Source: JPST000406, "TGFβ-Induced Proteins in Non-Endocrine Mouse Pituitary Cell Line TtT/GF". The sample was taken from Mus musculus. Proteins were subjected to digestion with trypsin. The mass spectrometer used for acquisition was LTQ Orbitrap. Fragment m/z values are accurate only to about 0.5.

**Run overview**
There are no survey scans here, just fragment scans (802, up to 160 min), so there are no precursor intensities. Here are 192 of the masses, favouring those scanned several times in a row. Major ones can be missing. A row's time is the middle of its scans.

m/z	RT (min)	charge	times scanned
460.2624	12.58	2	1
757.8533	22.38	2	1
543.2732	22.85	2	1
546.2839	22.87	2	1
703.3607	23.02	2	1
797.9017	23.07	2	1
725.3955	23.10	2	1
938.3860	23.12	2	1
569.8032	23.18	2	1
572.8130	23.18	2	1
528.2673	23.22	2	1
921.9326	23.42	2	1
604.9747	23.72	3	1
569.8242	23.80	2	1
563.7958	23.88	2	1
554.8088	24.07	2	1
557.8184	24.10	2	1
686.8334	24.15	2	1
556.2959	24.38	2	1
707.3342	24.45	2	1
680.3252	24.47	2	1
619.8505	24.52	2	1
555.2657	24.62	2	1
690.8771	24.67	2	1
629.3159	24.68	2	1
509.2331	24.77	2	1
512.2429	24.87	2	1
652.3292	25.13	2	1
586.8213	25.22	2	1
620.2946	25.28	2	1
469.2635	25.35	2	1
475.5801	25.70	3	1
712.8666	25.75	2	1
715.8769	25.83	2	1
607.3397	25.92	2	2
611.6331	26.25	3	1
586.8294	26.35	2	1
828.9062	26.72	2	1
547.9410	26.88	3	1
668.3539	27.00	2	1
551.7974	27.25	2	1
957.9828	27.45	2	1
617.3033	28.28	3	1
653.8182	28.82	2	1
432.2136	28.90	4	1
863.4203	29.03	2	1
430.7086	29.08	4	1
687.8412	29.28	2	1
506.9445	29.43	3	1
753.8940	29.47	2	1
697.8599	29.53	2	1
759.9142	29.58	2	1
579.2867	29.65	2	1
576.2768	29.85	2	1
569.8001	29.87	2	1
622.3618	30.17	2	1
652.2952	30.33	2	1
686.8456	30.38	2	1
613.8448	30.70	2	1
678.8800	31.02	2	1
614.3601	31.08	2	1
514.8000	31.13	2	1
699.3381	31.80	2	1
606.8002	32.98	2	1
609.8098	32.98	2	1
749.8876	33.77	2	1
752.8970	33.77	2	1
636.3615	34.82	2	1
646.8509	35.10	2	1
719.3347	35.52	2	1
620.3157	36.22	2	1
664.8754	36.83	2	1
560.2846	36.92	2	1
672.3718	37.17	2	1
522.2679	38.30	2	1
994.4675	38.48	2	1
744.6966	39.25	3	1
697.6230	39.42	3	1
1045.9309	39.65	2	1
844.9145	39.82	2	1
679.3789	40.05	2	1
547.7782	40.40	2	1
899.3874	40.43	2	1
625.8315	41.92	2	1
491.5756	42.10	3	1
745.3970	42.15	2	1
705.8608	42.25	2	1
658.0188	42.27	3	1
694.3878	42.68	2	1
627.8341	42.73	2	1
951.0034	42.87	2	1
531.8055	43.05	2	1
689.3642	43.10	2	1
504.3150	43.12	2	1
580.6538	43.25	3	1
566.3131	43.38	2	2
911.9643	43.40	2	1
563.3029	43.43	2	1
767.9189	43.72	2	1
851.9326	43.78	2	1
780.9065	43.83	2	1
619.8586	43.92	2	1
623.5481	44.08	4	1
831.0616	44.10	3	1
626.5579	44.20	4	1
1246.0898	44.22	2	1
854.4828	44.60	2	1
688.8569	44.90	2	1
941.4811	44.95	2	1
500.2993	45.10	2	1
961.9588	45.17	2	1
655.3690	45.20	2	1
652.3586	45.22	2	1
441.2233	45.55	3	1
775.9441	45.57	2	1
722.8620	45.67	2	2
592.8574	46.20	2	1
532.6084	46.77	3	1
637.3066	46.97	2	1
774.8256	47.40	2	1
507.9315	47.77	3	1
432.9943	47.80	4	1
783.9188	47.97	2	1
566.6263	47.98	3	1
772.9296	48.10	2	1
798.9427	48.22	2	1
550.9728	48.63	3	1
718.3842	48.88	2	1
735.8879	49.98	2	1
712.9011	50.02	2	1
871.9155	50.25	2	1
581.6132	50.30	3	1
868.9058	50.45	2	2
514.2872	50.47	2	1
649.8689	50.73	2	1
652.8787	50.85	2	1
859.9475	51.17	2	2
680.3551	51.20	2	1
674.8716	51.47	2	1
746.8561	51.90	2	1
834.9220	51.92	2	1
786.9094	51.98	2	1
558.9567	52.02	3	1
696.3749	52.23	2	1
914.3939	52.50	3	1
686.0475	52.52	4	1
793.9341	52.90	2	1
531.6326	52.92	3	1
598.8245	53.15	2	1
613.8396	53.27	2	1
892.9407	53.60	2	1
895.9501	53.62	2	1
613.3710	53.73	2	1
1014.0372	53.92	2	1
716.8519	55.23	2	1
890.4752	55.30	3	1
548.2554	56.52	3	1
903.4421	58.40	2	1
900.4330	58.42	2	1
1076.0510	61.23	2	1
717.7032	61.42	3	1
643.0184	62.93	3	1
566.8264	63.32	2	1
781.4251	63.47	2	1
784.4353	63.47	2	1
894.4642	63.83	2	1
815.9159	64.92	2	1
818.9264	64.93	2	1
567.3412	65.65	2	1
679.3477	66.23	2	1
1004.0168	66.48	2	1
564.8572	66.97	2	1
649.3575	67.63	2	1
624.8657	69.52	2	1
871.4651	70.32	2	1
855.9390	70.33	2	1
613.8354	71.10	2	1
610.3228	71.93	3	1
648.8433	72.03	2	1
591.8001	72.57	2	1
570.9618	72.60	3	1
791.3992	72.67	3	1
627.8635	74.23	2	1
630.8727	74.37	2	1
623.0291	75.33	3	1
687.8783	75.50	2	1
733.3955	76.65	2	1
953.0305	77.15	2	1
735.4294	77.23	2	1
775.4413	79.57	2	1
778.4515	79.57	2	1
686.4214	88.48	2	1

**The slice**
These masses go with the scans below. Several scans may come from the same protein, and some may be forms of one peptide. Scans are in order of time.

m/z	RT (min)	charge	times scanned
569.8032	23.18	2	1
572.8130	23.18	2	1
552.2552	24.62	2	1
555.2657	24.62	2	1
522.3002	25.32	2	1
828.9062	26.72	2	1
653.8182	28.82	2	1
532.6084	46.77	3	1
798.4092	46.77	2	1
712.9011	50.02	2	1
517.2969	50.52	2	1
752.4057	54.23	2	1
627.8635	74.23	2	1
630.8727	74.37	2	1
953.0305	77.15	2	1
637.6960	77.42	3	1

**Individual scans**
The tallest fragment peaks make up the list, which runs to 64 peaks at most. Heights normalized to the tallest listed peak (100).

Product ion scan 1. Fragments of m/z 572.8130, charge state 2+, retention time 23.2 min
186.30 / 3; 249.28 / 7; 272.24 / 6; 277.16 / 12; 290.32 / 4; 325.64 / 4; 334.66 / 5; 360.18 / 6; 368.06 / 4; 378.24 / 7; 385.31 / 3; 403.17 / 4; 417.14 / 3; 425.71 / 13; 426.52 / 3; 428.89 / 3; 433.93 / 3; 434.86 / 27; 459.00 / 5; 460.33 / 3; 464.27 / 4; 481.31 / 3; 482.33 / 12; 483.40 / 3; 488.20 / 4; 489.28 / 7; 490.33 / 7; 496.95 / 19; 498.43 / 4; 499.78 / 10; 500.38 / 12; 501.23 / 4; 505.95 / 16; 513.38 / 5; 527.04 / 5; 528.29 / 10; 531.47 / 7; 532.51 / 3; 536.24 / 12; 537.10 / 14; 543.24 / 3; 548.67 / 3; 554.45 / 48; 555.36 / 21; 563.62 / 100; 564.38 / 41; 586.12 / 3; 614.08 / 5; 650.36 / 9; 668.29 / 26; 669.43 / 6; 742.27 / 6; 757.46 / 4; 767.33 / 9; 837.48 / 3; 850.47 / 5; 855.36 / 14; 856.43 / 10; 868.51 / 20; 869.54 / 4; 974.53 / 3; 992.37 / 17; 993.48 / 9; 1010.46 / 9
ID: FETVHQIHK[+6.0201] - 0.99
Peak labels: 277.16 -> b2, 290.32 -> y2, 334.66 -> y5 2+, 360.18 -> b3-H2O, 378.24 -> b3, 403.17 -> y3, 425.71 -> y7-H2O 2+, 434.86 -> y7 2+, 496.95 -> b8 2+, 563.62 -> prec-H2O 2+, 650.36 -> y5-H2O, 668.29 -> y5, 669.43 -> y5 13C, 742.27 -> b6, 767.33 -> y6, 837.48 -> b7-H2O, 850.47 -> y7-H2O, 855.36 -> b7, 868.51 -> y7, 869.54 -> y7 13C, 974.53 -> b8-H2O, 992.37 -> b8, 993.48 -> b8 13C

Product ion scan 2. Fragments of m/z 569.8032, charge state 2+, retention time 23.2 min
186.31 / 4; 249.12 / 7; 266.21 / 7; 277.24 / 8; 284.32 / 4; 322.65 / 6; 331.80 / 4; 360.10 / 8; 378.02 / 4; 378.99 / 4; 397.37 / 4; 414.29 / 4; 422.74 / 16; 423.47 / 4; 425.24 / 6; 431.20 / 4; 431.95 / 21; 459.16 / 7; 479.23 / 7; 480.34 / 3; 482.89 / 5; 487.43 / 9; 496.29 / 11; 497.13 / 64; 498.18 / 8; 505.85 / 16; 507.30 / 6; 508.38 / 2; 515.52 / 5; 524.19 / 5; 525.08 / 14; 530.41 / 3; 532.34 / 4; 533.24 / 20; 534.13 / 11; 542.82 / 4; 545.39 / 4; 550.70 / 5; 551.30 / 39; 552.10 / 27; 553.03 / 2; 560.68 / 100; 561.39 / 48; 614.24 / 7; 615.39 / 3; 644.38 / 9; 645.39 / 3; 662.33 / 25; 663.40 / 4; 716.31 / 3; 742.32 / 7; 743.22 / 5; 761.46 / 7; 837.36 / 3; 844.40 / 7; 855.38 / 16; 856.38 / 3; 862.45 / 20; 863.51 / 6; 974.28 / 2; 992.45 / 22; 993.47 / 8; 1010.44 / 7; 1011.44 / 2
Compared with scan 1, the neutral mass is about 6.02 Da lighter. Shared peaks include that scan's b6, b7, b8 and b8 2+. Shifted by that mass, divided by the ion's charge: that scan's y5 to 662.33, y6 to 761.46, y7 to 862.45, y7 2+ to 431.95.
ID: FETVHQIHK - 0.99
Peak labels: 249.12 -> a2, 266.21 -> y2-H2O, 360.10 -> b3-H2O, 422.74 -> y7-H2O 2+, 431.95 -> y7 2+, 459.16 -> b4-H2O, 487.43 -> y8-H2O 2+, 496.29 -> y8 2+, 497.13 -> b8 2+, 507.30 -> y4-H2O, 508.38 -> y4-H2O 13C, 560.68 -> prec-H2O 2+, 614.24 -> b5, 615.39 -> b5 13C, 644.38 -> y5-H2O, 662.33 -> y5, 663.40 -> y5 13C, 742.32 -> b6, 761.46 -> y6, 837.36 -> b7-H2O, 844.40 -> y7-H2O, 855.38 -> b7, 856.38 -> b7 13C, 862.45 -> y7, 863.51 -> y7 13C, 992.45 -> b8, 993.47 -> b8 13C

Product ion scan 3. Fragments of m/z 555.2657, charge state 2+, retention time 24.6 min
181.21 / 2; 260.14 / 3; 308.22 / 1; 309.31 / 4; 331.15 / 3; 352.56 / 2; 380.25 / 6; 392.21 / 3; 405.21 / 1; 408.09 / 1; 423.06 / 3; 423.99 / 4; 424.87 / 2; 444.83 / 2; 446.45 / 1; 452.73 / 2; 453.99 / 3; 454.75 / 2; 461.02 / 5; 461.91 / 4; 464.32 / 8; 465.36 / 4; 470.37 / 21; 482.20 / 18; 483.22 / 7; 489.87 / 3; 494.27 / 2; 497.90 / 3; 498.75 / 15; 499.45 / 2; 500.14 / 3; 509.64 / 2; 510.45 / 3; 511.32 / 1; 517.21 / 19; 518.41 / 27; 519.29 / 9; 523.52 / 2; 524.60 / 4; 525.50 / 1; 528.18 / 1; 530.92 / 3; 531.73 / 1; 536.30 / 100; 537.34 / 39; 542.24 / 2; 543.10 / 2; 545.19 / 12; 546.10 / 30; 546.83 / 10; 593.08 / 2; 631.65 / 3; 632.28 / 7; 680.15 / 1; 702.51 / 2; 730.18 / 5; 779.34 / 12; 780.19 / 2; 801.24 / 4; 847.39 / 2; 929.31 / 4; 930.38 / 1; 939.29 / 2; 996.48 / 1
ID: LGC[+57.0215]FDHAQR[+6.0201] - 0.99
Peak labels: 331.15 -> b3, 380.25 -> y3, 470.37 -> y7 2+, 498.75 -> y8 2+, 500.14 -> y4-NH3, 517.21 -> y4, 546.10 -> prec-H2O 2+, 593.08 -> b5, 632.28 -> y5, 730.18 -> b6, 779.34 -> y6, 780.19 -> y6 13C, 801.24 -> b7, 929.31 -> b8, 930.38 -> b8 13C

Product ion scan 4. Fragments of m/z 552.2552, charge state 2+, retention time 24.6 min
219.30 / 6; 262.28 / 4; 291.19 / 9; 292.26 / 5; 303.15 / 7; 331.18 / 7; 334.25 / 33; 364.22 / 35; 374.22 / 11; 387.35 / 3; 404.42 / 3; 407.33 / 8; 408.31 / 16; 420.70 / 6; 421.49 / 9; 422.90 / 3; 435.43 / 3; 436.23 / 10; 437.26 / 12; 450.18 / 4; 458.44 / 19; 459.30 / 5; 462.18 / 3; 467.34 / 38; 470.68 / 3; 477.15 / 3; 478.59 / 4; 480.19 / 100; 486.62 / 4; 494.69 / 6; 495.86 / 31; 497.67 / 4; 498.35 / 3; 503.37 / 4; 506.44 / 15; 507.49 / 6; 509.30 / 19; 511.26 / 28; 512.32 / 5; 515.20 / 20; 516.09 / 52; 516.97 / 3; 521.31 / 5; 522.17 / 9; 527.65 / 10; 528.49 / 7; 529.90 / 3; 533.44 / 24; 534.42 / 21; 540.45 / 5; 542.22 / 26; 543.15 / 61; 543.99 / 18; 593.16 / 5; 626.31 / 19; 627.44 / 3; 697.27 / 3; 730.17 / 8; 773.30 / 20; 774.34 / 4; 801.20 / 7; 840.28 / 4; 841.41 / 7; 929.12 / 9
Against scan 3, the neutral mass is about 6.02 Da lighter. Shared peaks include that scan's b3, b5, b6 and b7. Moved by the same mass, divided by the ion's charge: that scan's y3 to 374.22, y4 to 511.26, y5 to 626.31, y6 to 773.30, y7 2+ to 467.34.
ID: LGC[+57.0215]FDHAQR - 0.99
Peak labels: 331.18 -> b3, 374.22 -> y3, 458.44 -> y7-H2O 2+, 467.34 -> y7 2+, 495.86 -> y8 2+, 511.26 -> y4, 512.32 -> y4 13C, 543.15 -> prec-H2O 2+, 593.16 -> b5, 626.31 -> y5, 627.44 -> y5 13C, 730.17 -> b6, 773.30 -> y6, 774.34 -> y6 13C, 801.20 -> b7

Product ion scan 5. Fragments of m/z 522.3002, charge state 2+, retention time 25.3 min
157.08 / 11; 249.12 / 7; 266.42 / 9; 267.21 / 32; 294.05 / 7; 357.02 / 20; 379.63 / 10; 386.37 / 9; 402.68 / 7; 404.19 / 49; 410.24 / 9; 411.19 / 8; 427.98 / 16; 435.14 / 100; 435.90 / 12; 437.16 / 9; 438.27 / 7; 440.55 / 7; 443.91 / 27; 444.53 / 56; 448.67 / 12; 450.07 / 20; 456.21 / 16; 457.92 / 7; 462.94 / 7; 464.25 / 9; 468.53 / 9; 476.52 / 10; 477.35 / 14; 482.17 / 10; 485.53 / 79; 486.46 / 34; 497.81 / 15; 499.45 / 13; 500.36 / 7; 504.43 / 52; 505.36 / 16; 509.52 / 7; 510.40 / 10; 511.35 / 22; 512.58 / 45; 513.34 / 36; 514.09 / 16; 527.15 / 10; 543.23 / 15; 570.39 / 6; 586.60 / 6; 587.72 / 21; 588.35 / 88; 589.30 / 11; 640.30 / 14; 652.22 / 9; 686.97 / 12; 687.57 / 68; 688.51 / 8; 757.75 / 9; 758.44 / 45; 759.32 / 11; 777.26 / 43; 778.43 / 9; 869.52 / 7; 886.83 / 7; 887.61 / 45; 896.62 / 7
ID: GVEAVAIHGGK[+6.0201] - 0.99
Peak labels: 157.08 -> b2, 249.12 -> y3-H2O, 267.21 -> y3, 357.02 -> b4, 404.19 -> y4, 444.53 -> y9 2+, 456.21 -> b5, 527.15 -> b6, 570.39 -> y6-H2O, 588.35 -> y6, 589.30 -> y6 13C, 640.30 -> b7, 687.57 -> y7, 688.51 -> y7 13C, 758.44 -> y8, 777.26 -> b8, 778.43 -> b8 13C, 869.52 -> y9-H2O, 887.61 -> y9

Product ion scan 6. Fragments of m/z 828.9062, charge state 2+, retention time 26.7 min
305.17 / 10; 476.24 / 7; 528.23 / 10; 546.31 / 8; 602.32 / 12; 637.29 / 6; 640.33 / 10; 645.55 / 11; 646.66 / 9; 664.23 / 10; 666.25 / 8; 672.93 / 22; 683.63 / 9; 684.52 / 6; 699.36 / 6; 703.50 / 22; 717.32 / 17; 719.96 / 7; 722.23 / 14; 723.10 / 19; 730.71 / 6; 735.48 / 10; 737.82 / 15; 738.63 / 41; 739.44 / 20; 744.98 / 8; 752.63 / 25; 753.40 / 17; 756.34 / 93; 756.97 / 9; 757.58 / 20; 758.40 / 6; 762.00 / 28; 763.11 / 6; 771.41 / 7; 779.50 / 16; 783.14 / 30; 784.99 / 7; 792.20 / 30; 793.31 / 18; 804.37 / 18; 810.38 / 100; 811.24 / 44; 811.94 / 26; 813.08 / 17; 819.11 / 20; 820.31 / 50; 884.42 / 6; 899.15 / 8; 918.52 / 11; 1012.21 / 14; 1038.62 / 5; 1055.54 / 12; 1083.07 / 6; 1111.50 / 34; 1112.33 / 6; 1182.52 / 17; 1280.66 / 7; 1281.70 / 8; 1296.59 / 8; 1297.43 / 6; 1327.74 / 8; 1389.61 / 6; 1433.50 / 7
ID: VNVC[+57.0215]EHC[+57.0215]LVANHAK[+6.0201] - 0.99
Peak labels: 528.23 -> y5-H2O or y9 2+, 546.31 -> y5, 602.32 -> b5, 645.55 -> y6, 672.93 -> y11 2+, 717.32 -> b12 2+, 722.23 -> b6-NH3, 779.50 -> y13 2+, 820.31 -> prec-H2O 2+, 899.15 -> b7, 918.52 -> y8, 1012.21 -> b8, 1038.62 -> y9-NH3, 1055.54 -> y9, 1111.50 -> b9, 1112.33 -> b9 13C, 1182.52 -> b10, 1296.59 -> b11, 1297.43 -> b11 13C, 1327.74 -> y11-NH3, 1433.50 -> b12

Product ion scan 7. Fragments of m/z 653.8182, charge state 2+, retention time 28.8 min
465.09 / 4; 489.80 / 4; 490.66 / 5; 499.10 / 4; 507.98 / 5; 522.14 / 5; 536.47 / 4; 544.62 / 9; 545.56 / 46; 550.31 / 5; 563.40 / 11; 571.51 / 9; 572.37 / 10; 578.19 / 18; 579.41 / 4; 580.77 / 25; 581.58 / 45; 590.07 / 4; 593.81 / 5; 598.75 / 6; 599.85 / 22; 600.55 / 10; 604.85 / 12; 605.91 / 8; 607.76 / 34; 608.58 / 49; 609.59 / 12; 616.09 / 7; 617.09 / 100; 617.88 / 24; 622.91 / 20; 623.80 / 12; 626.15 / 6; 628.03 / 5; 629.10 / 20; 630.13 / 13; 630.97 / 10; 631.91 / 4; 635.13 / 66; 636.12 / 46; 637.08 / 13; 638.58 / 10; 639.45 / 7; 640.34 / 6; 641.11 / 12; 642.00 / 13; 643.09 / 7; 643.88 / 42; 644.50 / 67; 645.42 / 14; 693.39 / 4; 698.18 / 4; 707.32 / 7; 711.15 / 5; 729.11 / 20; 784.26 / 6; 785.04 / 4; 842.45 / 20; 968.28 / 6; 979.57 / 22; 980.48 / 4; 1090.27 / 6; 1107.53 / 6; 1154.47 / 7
ID: AQQHIETC[+57.0215]WK[+6.0201] - 0.99
Peak labels: 465.09 -> b4, 499.10 -> y3, 578.19 -> b5, 644.50 -> prec-H2O 2+, 707.32 -> b6, 711.15 -> y5-H2O, 729.11 -> y5, 842.45 -> y6, 968.28 -> b8, 979.57 -> y7, 980.48 -> y7 13C, 1107.53 -> y8, 1154.47 -> b9

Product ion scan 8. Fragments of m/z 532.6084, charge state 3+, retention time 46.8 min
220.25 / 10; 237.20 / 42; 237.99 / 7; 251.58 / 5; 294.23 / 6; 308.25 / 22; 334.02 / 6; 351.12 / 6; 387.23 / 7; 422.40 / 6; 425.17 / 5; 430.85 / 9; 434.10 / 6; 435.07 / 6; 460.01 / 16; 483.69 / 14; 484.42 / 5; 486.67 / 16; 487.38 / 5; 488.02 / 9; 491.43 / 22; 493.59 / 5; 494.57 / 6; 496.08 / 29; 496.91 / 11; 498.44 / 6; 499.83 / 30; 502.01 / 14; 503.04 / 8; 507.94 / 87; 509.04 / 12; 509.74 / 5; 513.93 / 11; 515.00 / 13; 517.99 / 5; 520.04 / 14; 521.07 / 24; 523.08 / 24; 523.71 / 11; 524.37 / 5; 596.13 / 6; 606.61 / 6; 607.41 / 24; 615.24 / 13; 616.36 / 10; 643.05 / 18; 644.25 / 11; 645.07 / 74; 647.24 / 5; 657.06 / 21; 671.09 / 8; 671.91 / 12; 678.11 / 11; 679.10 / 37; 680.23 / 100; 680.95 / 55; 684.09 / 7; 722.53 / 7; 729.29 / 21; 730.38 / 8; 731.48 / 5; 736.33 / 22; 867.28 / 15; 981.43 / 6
ID: VHAPPINMESVHMK[+6.0201] - 0.99
Peak labels: 237.20 -> b2, 308.25 -> b6 2+ or b3, 387.23 -> b4-H2O, 430.85 -> b8 2+, 434.10 -> y7 2+, 491.43 -> y8 2+, 499.83 -> y13 3+, 502.01 -> b5 or y4-H2O, 520.04 -> y4, 596.13 -> y10 2+, 607.41 -> y5, 615.24 -> b6, 645.07 -> y11 2+, 657.06 -> b12 2+, 680.23 -> y12 2+, 722.53 -> b13 2+, 729.29 -> b7, 730.38 -> b7 13C, 736.33 -> y6, 867.28 -> y7, 981.43 -> y8

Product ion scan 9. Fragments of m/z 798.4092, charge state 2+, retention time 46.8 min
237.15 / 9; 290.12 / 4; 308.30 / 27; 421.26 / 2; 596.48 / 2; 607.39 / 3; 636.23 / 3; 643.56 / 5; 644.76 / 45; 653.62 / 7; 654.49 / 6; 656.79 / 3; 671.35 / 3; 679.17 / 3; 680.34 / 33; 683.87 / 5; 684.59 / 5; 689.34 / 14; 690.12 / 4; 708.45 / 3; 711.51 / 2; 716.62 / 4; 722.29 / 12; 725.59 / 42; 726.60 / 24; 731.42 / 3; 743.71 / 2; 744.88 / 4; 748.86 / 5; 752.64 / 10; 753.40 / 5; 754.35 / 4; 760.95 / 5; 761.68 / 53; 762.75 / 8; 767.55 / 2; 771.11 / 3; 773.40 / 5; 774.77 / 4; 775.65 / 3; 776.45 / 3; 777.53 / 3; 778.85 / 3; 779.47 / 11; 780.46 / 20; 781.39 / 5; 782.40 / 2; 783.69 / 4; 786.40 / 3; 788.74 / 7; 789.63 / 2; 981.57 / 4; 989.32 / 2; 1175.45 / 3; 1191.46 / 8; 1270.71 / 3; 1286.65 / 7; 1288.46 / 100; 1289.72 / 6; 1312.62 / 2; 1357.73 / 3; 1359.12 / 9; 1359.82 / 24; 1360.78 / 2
Same neutral mass as scan 8, at another charge and at about the same time. Shared peaks include that scan's b2, b13 2+, y5, y8, y10 2+, y11 2+ and y12 2+.
ID: VHAPPINMESVHMK[+6.0201] - 0.99
Peak labels: 237.15 -> b2, 290.12 -> b3-H2O, 308.30 -> b3, 421.26 -> y3, 596.48 -> y10 2+, 607.39 -> y5, 644.76 -> y11 2+, 680.34 -> y12 2+, 711.51 -> b7-H2O, 722.29 -> b13 2+, 748.86 -> y13 2+, 981.57 -> y8, 989.32 -> b9, 1175.45 -> b11, 1191.46 -> y10, 1270.71 -> y11-H2O, 1288.46 -> y11, 1312.62 -> b12, 1359.82 -> y12, 1360.78 -> y12 13C

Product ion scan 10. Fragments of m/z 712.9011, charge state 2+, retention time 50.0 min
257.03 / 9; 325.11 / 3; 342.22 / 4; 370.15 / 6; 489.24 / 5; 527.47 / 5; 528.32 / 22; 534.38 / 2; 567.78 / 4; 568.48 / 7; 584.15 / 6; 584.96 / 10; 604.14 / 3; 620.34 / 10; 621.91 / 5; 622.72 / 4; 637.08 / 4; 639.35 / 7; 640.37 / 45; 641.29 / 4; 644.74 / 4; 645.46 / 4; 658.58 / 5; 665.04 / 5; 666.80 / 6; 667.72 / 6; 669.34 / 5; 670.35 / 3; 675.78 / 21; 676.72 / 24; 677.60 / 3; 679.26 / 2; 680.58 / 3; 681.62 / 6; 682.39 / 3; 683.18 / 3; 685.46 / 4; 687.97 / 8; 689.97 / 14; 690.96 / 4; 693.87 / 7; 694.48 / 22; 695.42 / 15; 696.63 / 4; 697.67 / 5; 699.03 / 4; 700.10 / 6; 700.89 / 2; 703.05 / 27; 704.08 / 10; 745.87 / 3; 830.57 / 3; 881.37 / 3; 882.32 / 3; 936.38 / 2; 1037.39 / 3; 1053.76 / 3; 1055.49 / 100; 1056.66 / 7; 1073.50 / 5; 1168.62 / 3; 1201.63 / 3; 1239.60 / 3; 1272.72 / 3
ID: GQALPQDLLHQAK[+6.0201] - 0.99
Peak labels: 257.03 -> b3, 342.22 -> a4, 370.15 -> b4, 489.24 -> y4, 528.32 -> y9 2+ or b10-H2O 2+, 584.96 -> y10 2+, 620.34 -> y11 2+, 675.78 -> y12-H2O 2+ or y12-NH3 2+, 936.38 -> b9, 1055.49 -> y9, 1056.66 -> y9 13C, 1073.50 -> b10, 1168.62 -> y10, 1201.63 -> b11, 1239.60 -> y11, 1272.72 -> b12

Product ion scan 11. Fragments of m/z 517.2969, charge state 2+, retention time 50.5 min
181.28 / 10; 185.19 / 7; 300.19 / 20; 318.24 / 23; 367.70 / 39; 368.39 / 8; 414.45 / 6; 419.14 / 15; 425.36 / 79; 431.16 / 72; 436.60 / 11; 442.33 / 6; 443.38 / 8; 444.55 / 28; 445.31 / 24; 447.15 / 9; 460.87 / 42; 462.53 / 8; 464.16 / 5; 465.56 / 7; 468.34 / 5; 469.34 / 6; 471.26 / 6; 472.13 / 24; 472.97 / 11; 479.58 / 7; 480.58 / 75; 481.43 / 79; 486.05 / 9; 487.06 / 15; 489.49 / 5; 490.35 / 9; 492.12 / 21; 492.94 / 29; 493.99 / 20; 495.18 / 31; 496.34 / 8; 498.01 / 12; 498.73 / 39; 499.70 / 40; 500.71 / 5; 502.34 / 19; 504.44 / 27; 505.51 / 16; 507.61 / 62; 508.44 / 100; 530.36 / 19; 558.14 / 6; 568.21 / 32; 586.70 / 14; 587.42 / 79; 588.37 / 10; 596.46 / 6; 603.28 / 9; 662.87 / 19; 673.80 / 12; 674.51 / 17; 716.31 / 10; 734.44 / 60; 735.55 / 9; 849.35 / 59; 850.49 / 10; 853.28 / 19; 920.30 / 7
ID: LADFGVLHR[+6.0201] - 0.99
Peak labels: 181.28 -> y1, 185.19 -> b2, 300.19 -> b3, 318.24 -> y2, 367.70 -> y6 2+, 425.36 -> y7 2+, 431.16 -> y3, 447.15 -> b4, 460.87 -> y8 2+, 508.44 -> prec-H2O 2+, 530.36 -> y4, 587.42 -> y5, 588.37 -> y5 13C, 603.28 -> b6, 716.31 -> b7, 734.44 -> y6, 735.55 -> y6 13C, 849.35 -> y7, 850.49 -> y7 13C

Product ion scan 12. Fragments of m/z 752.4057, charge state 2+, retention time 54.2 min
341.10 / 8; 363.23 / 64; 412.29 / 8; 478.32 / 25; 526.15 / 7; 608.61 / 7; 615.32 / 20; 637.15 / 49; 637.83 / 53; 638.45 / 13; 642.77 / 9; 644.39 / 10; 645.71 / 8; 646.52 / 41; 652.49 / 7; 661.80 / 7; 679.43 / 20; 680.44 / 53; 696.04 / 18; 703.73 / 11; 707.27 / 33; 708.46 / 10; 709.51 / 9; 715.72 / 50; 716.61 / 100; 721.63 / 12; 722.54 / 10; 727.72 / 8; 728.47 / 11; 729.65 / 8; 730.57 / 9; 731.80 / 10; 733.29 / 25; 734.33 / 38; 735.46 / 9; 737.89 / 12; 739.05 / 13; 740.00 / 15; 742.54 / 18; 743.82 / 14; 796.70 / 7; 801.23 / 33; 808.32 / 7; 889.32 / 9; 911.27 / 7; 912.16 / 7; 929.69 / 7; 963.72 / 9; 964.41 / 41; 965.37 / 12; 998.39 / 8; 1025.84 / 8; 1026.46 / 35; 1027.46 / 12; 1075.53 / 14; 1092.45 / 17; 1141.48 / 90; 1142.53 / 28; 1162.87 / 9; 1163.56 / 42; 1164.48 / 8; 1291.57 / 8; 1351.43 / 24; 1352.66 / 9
ID: LVQAQYWHDPIK[+6.0201] - 0.99
Peak labels: 341.10 -> b3, 363.23 -> y3, 412.29 -> b4, 478.32 -> y4, 615.32 -> y5, 646.52 -> y10 2+, 696.04 -> y11 2+, 801.23 -> y6, 889.32 -> b7, 964.41 -> y7, 965.37 -> y7 13C, 998.39 -> a8, 1026.46 -> b8, 1027.46 -> b8 13C, 1075.53 -> y8-NH3, 1092.45 -> y8, 1141.48 -> b9, 1142.53 -> b9 13C, 1163.56 -> y9, 1164.48 -> y9 13C, 1291.57 -> y10

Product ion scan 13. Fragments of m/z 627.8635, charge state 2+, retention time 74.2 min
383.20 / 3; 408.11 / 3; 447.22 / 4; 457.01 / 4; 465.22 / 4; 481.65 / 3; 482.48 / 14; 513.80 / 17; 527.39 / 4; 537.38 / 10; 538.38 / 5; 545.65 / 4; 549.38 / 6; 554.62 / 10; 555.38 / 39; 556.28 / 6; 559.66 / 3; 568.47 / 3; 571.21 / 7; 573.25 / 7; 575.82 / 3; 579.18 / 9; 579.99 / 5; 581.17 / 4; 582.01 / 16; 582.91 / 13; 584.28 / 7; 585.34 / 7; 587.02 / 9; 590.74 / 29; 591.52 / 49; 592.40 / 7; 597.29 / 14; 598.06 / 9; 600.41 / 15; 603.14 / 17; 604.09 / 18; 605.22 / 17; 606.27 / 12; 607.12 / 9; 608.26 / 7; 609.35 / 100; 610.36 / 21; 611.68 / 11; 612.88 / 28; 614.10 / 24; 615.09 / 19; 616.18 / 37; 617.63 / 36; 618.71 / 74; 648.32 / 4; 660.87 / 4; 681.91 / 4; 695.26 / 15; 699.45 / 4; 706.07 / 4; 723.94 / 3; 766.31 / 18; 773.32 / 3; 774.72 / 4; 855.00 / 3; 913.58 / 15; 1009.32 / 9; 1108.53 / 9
ID: LDLFANVVHVK - 0.99
Peak labels: 383.20 -> y3, 465.22 -> y4-NH3, 482.48 -> y4, 513.80 -> y9 2+, 618.71 -> prec-H2O 2+, 695.26 -> y6, 766.31 -> y7, 773.32 -> b7, 913.58 -> y8, 1009.32 -> b9, 1108.53 -> b10

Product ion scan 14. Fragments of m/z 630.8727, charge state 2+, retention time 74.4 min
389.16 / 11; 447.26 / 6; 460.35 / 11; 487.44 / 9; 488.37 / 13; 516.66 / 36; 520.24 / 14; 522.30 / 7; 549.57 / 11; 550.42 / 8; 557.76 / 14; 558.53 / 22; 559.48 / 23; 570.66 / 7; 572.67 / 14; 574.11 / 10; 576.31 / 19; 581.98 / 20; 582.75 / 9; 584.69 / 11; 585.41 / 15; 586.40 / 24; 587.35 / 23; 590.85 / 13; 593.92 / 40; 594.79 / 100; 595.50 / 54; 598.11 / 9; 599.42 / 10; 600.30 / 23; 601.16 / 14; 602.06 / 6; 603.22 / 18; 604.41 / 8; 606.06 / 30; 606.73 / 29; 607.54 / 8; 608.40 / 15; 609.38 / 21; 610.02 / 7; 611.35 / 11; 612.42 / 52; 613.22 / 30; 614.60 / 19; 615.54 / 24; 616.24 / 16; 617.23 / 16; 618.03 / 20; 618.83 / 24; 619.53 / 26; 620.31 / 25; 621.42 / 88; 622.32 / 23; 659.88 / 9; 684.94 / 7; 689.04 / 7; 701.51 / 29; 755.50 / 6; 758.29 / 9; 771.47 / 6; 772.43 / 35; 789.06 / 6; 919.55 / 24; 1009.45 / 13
Relative to scan 13, the neutral mass is about 6.02 Da heavier. Recurring here: that scan's b9. Moved by the same mass: scan 13's y3 to 389.16, y4 to 488.37, y6 to 701.51, y7 to 772.43, y8 to 919.55.
ID: LDLFANVVHVK[+6.0201] - 0.99
Peak labels: 389.16 -> y3, 460.35 -> y8 2+, 488.37 -> y4, 516.66 -> y9 2+, 621.42 -> prec-H2O 2+, 701.51 -> y6, 772.43 -> y7, 919.55 -> y8, 1009.45 -> b9

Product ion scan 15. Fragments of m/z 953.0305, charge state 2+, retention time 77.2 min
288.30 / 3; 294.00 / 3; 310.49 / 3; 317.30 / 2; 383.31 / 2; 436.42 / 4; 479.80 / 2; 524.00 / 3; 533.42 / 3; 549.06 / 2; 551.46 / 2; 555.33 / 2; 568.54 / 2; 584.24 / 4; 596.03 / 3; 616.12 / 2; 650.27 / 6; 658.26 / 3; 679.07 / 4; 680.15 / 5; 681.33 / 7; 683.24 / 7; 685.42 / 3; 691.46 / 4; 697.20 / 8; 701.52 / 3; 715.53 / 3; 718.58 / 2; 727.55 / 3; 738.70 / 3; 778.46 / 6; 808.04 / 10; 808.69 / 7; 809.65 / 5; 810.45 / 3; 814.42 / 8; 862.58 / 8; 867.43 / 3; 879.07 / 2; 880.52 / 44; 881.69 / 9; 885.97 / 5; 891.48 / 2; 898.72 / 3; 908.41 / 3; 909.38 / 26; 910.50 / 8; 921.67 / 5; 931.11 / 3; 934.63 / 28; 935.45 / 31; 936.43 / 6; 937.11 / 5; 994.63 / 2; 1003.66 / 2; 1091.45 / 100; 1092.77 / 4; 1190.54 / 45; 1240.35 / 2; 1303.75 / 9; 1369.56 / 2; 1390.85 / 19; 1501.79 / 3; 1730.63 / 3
ID: ISSVQSIVPALEIANAHR - 0.99
Peak labels: 288.30 -> b3, 383.31 -> y3, 584.24 -> b6-H2O, 596.03 -> y11 2+, 681.33 -> y6, 697.20 -> b7-H2O, 715.53 -> b7, 814.42 -> b8, 994.63 -> y9, 1091.45 -> y10, 1190.54 -> y11, 1303.75 -> y12, 1390.85 -> y13 or b14-H2O, 1501.79 -> y14-NH3

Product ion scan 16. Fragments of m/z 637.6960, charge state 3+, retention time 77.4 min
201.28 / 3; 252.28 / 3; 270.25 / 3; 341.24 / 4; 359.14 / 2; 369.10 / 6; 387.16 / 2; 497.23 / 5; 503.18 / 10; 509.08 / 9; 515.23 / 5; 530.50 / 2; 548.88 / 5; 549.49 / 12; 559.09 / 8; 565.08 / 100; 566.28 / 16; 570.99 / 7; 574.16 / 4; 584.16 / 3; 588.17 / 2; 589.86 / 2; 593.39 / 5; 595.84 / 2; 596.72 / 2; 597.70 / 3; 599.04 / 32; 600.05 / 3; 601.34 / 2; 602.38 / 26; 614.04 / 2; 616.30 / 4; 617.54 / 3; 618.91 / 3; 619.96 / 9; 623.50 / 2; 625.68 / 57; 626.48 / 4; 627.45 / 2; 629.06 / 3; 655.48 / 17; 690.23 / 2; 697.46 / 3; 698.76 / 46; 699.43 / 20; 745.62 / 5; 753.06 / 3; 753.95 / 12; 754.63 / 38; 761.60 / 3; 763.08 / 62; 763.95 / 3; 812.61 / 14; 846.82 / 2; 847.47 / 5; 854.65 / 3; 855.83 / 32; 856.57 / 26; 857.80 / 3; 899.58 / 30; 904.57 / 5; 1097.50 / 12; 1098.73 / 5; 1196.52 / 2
Relative to scan 15, this peptide measures about 6.02 Da heavier. Moved by the same mass, divided by the ion's charge: scan 15's y10 to 1097.50, y11 to 1196.52, y11 2+ to 599.04.
ID: ISSVQSIVPALEIANAHR[+6.0201] - 0.99
Peak labels: 252.28 -> y4 2+, 369.10 -> b4-H2O, 387.16 -> b4, 497.23 -> b5-H2O, 503.18 -> y4, 509.08 -> y14 3+, 515.23 -> b5, 549.49 -> y10 2+, 574.16 -> y5, 584.16 -> b6-H2O, 599.04 -> y11 2+, 602.38 -> b6, 655.48 -> y12 2+, 698.76 -> y13 2+, 753.95 -> y14-H2O 2+, 763.08 -> y14 2+, 812.61 -> y15 2+, 855.83 -> y16 2+, 899.58 -> y17 2+, 1097.50 -> y10, 1196.52 -> y11

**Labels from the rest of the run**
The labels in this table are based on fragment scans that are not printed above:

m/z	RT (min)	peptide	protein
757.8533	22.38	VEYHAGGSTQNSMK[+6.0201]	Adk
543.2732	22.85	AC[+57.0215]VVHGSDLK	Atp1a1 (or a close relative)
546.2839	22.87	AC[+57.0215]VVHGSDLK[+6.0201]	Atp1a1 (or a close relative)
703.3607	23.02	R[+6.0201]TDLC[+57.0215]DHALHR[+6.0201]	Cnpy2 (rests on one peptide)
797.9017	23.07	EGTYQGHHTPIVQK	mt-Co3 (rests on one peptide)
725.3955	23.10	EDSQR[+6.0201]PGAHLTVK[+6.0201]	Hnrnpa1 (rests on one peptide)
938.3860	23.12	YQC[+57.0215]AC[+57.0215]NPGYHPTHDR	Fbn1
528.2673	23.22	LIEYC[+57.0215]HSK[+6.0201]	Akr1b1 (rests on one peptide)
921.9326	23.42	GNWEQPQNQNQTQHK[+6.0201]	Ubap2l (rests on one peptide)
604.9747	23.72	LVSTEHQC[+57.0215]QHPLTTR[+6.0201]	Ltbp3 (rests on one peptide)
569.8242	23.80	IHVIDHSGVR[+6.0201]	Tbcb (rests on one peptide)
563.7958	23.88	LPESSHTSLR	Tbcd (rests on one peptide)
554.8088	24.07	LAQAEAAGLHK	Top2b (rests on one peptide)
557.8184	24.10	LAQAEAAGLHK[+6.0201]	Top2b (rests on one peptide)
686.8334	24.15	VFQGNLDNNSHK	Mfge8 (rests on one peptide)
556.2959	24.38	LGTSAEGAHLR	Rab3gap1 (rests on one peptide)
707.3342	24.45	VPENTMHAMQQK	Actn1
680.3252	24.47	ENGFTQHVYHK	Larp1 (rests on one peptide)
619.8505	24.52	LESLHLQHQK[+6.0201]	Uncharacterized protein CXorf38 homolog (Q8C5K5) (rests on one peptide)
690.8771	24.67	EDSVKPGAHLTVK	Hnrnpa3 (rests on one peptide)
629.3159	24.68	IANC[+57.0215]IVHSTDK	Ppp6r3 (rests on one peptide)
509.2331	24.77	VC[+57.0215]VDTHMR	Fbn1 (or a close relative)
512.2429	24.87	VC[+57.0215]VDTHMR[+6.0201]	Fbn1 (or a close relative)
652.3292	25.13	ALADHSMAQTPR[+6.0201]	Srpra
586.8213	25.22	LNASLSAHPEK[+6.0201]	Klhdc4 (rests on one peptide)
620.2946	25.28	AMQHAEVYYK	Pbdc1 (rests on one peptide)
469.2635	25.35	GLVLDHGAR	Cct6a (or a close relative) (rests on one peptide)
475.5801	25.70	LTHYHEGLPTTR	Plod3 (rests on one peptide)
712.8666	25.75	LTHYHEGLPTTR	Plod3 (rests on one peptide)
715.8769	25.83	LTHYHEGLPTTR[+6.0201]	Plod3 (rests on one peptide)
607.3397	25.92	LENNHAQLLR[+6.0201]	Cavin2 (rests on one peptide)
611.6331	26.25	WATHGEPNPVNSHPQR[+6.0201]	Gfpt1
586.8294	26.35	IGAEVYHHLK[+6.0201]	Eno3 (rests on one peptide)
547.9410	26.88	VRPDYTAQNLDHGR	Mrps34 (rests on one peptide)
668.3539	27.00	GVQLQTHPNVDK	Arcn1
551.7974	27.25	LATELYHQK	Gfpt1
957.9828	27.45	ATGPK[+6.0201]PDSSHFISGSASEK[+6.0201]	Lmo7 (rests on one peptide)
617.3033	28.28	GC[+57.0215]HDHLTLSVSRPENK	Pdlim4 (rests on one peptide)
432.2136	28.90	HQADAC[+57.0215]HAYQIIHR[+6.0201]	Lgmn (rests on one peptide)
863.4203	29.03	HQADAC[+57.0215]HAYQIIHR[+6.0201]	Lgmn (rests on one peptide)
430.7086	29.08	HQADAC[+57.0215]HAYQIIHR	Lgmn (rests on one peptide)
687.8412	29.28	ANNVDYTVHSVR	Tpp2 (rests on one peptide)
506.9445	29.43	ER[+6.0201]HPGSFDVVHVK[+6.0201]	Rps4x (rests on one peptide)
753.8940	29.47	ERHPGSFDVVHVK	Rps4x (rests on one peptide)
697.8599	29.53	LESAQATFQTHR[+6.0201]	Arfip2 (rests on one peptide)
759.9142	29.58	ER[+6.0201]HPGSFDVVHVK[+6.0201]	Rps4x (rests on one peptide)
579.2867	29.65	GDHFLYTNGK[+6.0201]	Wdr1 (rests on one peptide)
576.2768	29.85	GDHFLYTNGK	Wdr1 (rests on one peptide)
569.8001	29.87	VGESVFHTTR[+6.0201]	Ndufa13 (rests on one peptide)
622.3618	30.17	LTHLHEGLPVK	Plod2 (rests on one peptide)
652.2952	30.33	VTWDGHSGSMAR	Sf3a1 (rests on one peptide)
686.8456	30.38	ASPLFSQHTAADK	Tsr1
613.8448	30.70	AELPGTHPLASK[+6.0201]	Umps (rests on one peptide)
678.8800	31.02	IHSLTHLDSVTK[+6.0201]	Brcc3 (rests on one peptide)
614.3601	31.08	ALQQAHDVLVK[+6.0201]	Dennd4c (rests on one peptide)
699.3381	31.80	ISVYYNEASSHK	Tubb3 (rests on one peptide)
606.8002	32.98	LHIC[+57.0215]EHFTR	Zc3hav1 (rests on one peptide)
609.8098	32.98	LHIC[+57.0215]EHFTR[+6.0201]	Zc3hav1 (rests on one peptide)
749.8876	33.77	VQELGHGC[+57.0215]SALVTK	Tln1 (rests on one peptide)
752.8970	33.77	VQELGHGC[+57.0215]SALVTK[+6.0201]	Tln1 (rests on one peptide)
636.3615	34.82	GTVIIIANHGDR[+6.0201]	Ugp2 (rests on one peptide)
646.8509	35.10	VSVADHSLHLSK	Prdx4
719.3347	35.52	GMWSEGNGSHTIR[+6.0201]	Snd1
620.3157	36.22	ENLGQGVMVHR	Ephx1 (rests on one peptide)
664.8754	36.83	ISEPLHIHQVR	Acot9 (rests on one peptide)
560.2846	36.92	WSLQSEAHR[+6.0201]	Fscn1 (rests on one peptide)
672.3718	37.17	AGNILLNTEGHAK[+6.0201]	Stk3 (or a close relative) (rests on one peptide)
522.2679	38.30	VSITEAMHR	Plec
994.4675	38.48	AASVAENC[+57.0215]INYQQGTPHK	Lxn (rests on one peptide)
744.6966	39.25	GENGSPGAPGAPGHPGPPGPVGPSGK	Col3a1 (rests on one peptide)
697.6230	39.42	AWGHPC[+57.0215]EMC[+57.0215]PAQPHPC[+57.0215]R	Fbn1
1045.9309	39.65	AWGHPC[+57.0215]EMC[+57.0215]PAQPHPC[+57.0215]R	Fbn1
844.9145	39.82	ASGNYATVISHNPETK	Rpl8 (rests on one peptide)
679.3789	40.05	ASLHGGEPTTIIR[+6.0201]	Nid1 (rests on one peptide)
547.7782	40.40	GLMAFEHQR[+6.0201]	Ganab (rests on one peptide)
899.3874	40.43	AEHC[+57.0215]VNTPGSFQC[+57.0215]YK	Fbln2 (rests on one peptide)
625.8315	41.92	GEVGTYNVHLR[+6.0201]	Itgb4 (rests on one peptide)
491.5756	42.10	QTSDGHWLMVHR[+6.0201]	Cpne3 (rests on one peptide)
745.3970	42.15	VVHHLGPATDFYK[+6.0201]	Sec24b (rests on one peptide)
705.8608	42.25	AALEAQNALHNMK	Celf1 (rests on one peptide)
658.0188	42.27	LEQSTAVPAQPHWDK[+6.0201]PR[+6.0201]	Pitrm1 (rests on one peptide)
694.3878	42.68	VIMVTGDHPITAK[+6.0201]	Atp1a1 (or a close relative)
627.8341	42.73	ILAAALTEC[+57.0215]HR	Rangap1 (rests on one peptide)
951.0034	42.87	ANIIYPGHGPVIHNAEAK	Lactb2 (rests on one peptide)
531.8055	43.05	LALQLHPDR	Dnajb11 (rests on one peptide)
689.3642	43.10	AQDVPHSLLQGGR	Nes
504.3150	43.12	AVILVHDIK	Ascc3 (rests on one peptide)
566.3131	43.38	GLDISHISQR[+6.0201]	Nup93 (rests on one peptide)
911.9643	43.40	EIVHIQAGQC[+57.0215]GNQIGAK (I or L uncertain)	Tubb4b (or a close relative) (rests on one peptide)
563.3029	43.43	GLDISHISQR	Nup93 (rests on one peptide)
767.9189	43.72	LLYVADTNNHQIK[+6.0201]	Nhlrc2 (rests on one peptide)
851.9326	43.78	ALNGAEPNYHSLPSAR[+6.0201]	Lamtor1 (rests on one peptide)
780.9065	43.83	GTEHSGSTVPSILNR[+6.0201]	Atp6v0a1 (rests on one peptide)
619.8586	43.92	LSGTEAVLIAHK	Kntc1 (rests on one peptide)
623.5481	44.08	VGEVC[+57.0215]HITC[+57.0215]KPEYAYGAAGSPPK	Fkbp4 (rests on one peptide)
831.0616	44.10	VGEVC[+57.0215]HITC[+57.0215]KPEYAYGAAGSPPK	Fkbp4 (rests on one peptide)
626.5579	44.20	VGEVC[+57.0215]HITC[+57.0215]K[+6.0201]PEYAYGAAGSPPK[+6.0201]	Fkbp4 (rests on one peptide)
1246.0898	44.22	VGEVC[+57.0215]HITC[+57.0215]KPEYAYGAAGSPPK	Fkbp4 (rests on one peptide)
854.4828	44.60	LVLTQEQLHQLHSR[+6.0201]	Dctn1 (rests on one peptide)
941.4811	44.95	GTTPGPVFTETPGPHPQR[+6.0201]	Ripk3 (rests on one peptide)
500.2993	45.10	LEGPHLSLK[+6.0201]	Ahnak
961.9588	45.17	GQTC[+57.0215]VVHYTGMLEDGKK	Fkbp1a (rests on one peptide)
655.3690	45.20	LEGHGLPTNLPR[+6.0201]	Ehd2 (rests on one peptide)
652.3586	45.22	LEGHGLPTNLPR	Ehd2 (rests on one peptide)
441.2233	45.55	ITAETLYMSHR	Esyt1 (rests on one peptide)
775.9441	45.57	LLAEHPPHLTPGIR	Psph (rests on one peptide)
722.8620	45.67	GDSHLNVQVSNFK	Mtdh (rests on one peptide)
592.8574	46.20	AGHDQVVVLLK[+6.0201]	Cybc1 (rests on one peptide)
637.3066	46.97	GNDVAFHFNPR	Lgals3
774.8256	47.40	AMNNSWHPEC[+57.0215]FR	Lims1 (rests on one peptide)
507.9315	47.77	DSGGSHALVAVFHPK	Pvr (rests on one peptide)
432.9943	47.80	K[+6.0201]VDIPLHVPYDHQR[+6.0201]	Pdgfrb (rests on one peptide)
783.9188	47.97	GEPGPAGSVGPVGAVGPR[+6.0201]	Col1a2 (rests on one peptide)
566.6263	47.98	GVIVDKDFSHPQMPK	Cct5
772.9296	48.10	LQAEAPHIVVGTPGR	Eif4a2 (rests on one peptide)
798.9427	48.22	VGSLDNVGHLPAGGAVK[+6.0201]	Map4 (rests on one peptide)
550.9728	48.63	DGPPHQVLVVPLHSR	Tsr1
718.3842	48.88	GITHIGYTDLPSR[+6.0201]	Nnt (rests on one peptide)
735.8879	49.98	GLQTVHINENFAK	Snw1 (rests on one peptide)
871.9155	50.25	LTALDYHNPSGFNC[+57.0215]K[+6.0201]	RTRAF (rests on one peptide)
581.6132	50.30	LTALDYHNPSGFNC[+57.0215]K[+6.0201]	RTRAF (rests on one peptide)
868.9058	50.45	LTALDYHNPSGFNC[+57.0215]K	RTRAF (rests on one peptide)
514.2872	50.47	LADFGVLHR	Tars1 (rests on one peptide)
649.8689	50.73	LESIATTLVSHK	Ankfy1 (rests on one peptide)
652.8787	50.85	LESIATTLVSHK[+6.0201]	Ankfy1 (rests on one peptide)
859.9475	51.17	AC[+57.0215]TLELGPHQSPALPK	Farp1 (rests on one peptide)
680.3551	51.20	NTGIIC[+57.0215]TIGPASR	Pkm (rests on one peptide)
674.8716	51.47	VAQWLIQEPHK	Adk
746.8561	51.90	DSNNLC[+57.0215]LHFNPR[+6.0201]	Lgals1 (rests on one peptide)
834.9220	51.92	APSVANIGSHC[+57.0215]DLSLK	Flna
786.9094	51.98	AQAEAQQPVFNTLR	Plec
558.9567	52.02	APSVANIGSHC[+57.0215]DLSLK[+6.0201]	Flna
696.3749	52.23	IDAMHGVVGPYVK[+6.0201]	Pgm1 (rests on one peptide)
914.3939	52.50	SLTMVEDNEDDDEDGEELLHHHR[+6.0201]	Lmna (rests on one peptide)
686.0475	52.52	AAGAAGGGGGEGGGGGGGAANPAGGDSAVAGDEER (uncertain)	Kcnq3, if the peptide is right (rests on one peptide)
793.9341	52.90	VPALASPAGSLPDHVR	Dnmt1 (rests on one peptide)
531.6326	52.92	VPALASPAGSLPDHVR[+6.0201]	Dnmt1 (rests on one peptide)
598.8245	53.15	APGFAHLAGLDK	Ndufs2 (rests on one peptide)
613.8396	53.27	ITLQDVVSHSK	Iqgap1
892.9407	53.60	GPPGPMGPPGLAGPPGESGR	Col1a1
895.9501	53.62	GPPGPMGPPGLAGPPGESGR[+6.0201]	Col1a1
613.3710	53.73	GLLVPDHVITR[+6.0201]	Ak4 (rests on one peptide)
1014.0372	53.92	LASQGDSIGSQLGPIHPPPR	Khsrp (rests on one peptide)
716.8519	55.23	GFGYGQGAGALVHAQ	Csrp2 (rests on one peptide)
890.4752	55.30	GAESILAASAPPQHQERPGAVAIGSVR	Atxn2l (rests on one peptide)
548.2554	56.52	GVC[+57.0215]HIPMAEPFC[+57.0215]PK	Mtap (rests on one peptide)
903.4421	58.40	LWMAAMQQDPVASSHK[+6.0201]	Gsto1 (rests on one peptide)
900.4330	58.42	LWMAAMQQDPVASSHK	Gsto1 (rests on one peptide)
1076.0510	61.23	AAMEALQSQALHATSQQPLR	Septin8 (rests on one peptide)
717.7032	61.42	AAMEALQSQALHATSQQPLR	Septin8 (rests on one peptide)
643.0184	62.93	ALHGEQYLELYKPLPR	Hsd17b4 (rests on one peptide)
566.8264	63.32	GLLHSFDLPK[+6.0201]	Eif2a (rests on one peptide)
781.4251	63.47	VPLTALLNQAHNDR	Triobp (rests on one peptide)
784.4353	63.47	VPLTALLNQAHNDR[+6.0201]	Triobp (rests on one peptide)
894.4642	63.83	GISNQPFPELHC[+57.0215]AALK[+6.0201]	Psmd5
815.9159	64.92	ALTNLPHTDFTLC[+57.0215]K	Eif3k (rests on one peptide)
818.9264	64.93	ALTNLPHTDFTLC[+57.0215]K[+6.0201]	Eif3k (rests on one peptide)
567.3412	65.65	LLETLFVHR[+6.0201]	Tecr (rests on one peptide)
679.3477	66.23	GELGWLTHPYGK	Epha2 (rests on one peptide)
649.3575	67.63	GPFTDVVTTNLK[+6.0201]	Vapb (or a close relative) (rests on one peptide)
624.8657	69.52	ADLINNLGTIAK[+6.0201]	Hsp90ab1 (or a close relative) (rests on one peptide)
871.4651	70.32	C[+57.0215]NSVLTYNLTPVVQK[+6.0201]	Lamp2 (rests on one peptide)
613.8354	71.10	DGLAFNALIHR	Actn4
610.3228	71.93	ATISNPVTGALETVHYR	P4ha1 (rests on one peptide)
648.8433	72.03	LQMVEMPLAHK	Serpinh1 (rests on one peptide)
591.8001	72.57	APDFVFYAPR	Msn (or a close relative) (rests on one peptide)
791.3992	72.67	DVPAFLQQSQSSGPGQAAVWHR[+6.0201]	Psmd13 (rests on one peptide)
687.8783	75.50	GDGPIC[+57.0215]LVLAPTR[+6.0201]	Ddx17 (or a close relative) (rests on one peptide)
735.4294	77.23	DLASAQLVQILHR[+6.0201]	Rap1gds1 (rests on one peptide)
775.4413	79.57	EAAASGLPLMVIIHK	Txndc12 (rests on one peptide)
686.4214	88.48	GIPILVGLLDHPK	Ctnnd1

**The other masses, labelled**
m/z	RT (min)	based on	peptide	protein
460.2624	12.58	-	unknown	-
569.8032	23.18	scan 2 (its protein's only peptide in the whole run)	FETVHQIHK	Mpp1 (rests on one peptide)
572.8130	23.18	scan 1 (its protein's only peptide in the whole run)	FETVHQIHK[+6.0201]	Mpp1 (rests on one peptide)
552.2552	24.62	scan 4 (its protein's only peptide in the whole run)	LGC[+57.0215]FDHAQR	Ube2o (rests on one peptide)
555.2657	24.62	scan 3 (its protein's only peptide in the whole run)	LGC[+57.0215]FDHAQR[+6.0201]	Ube2o (rests on one peptide)
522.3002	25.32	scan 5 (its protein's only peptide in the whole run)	GVEAVAIHGGK[+6.0201]	Ddx41 (rests on one peptide)
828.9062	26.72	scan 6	VNVC[+57.0215]EHC[+57.0215]LVANHAK[+6.0201]	Zfpl1
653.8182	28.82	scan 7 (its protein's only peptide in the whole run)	AQQHIETC[+57.0215]WK[+6.0201]	Fnbp1 (rests on one peptide)
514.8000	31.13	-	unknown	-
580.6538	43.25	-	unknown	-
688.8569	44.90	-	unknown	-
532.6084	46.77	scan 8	VHAPPINMESVHMK[+6.0201]	Arcn1
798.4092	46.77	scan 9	VHAPPINMESVHMK[+6.0201]	Arcn1
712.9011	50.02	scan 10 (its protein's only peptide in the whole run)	GQALPQDLLHQAK[+6.0201]	Cad (rests on one peptide)
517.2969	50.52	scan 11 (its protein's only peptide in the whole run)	LADFGVLHR[+6.0201]	Tars1 (rests on one peptide)
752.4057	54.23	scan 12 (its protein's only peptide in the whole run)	LVQAQYWHDPIK[+6.0201]	Ppt1 (rests on one peptide)
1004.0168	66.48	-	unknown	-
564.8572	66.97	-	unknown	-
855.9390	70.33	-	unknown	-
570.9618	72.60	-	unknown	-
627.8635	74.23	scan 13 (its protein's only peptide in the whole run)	LDLFANVVHVK	Idh3b (rests on one peptide)
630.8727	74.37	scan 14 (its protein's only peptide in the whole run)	LDLFANVVHVK[+6.0201]	Idh3b (rests on one peptide)
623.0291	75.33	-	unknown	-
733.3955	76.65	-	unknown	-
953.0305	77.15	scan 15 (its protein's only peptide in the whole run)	ISSVQSIVPALEIANAHR	Hspd1 (rests on one peptide)
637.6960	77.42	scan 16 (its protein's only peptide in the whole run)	ISSVQSIVPALEIANAHR[+6.0201]	Hspd1 (rests on one peptide)
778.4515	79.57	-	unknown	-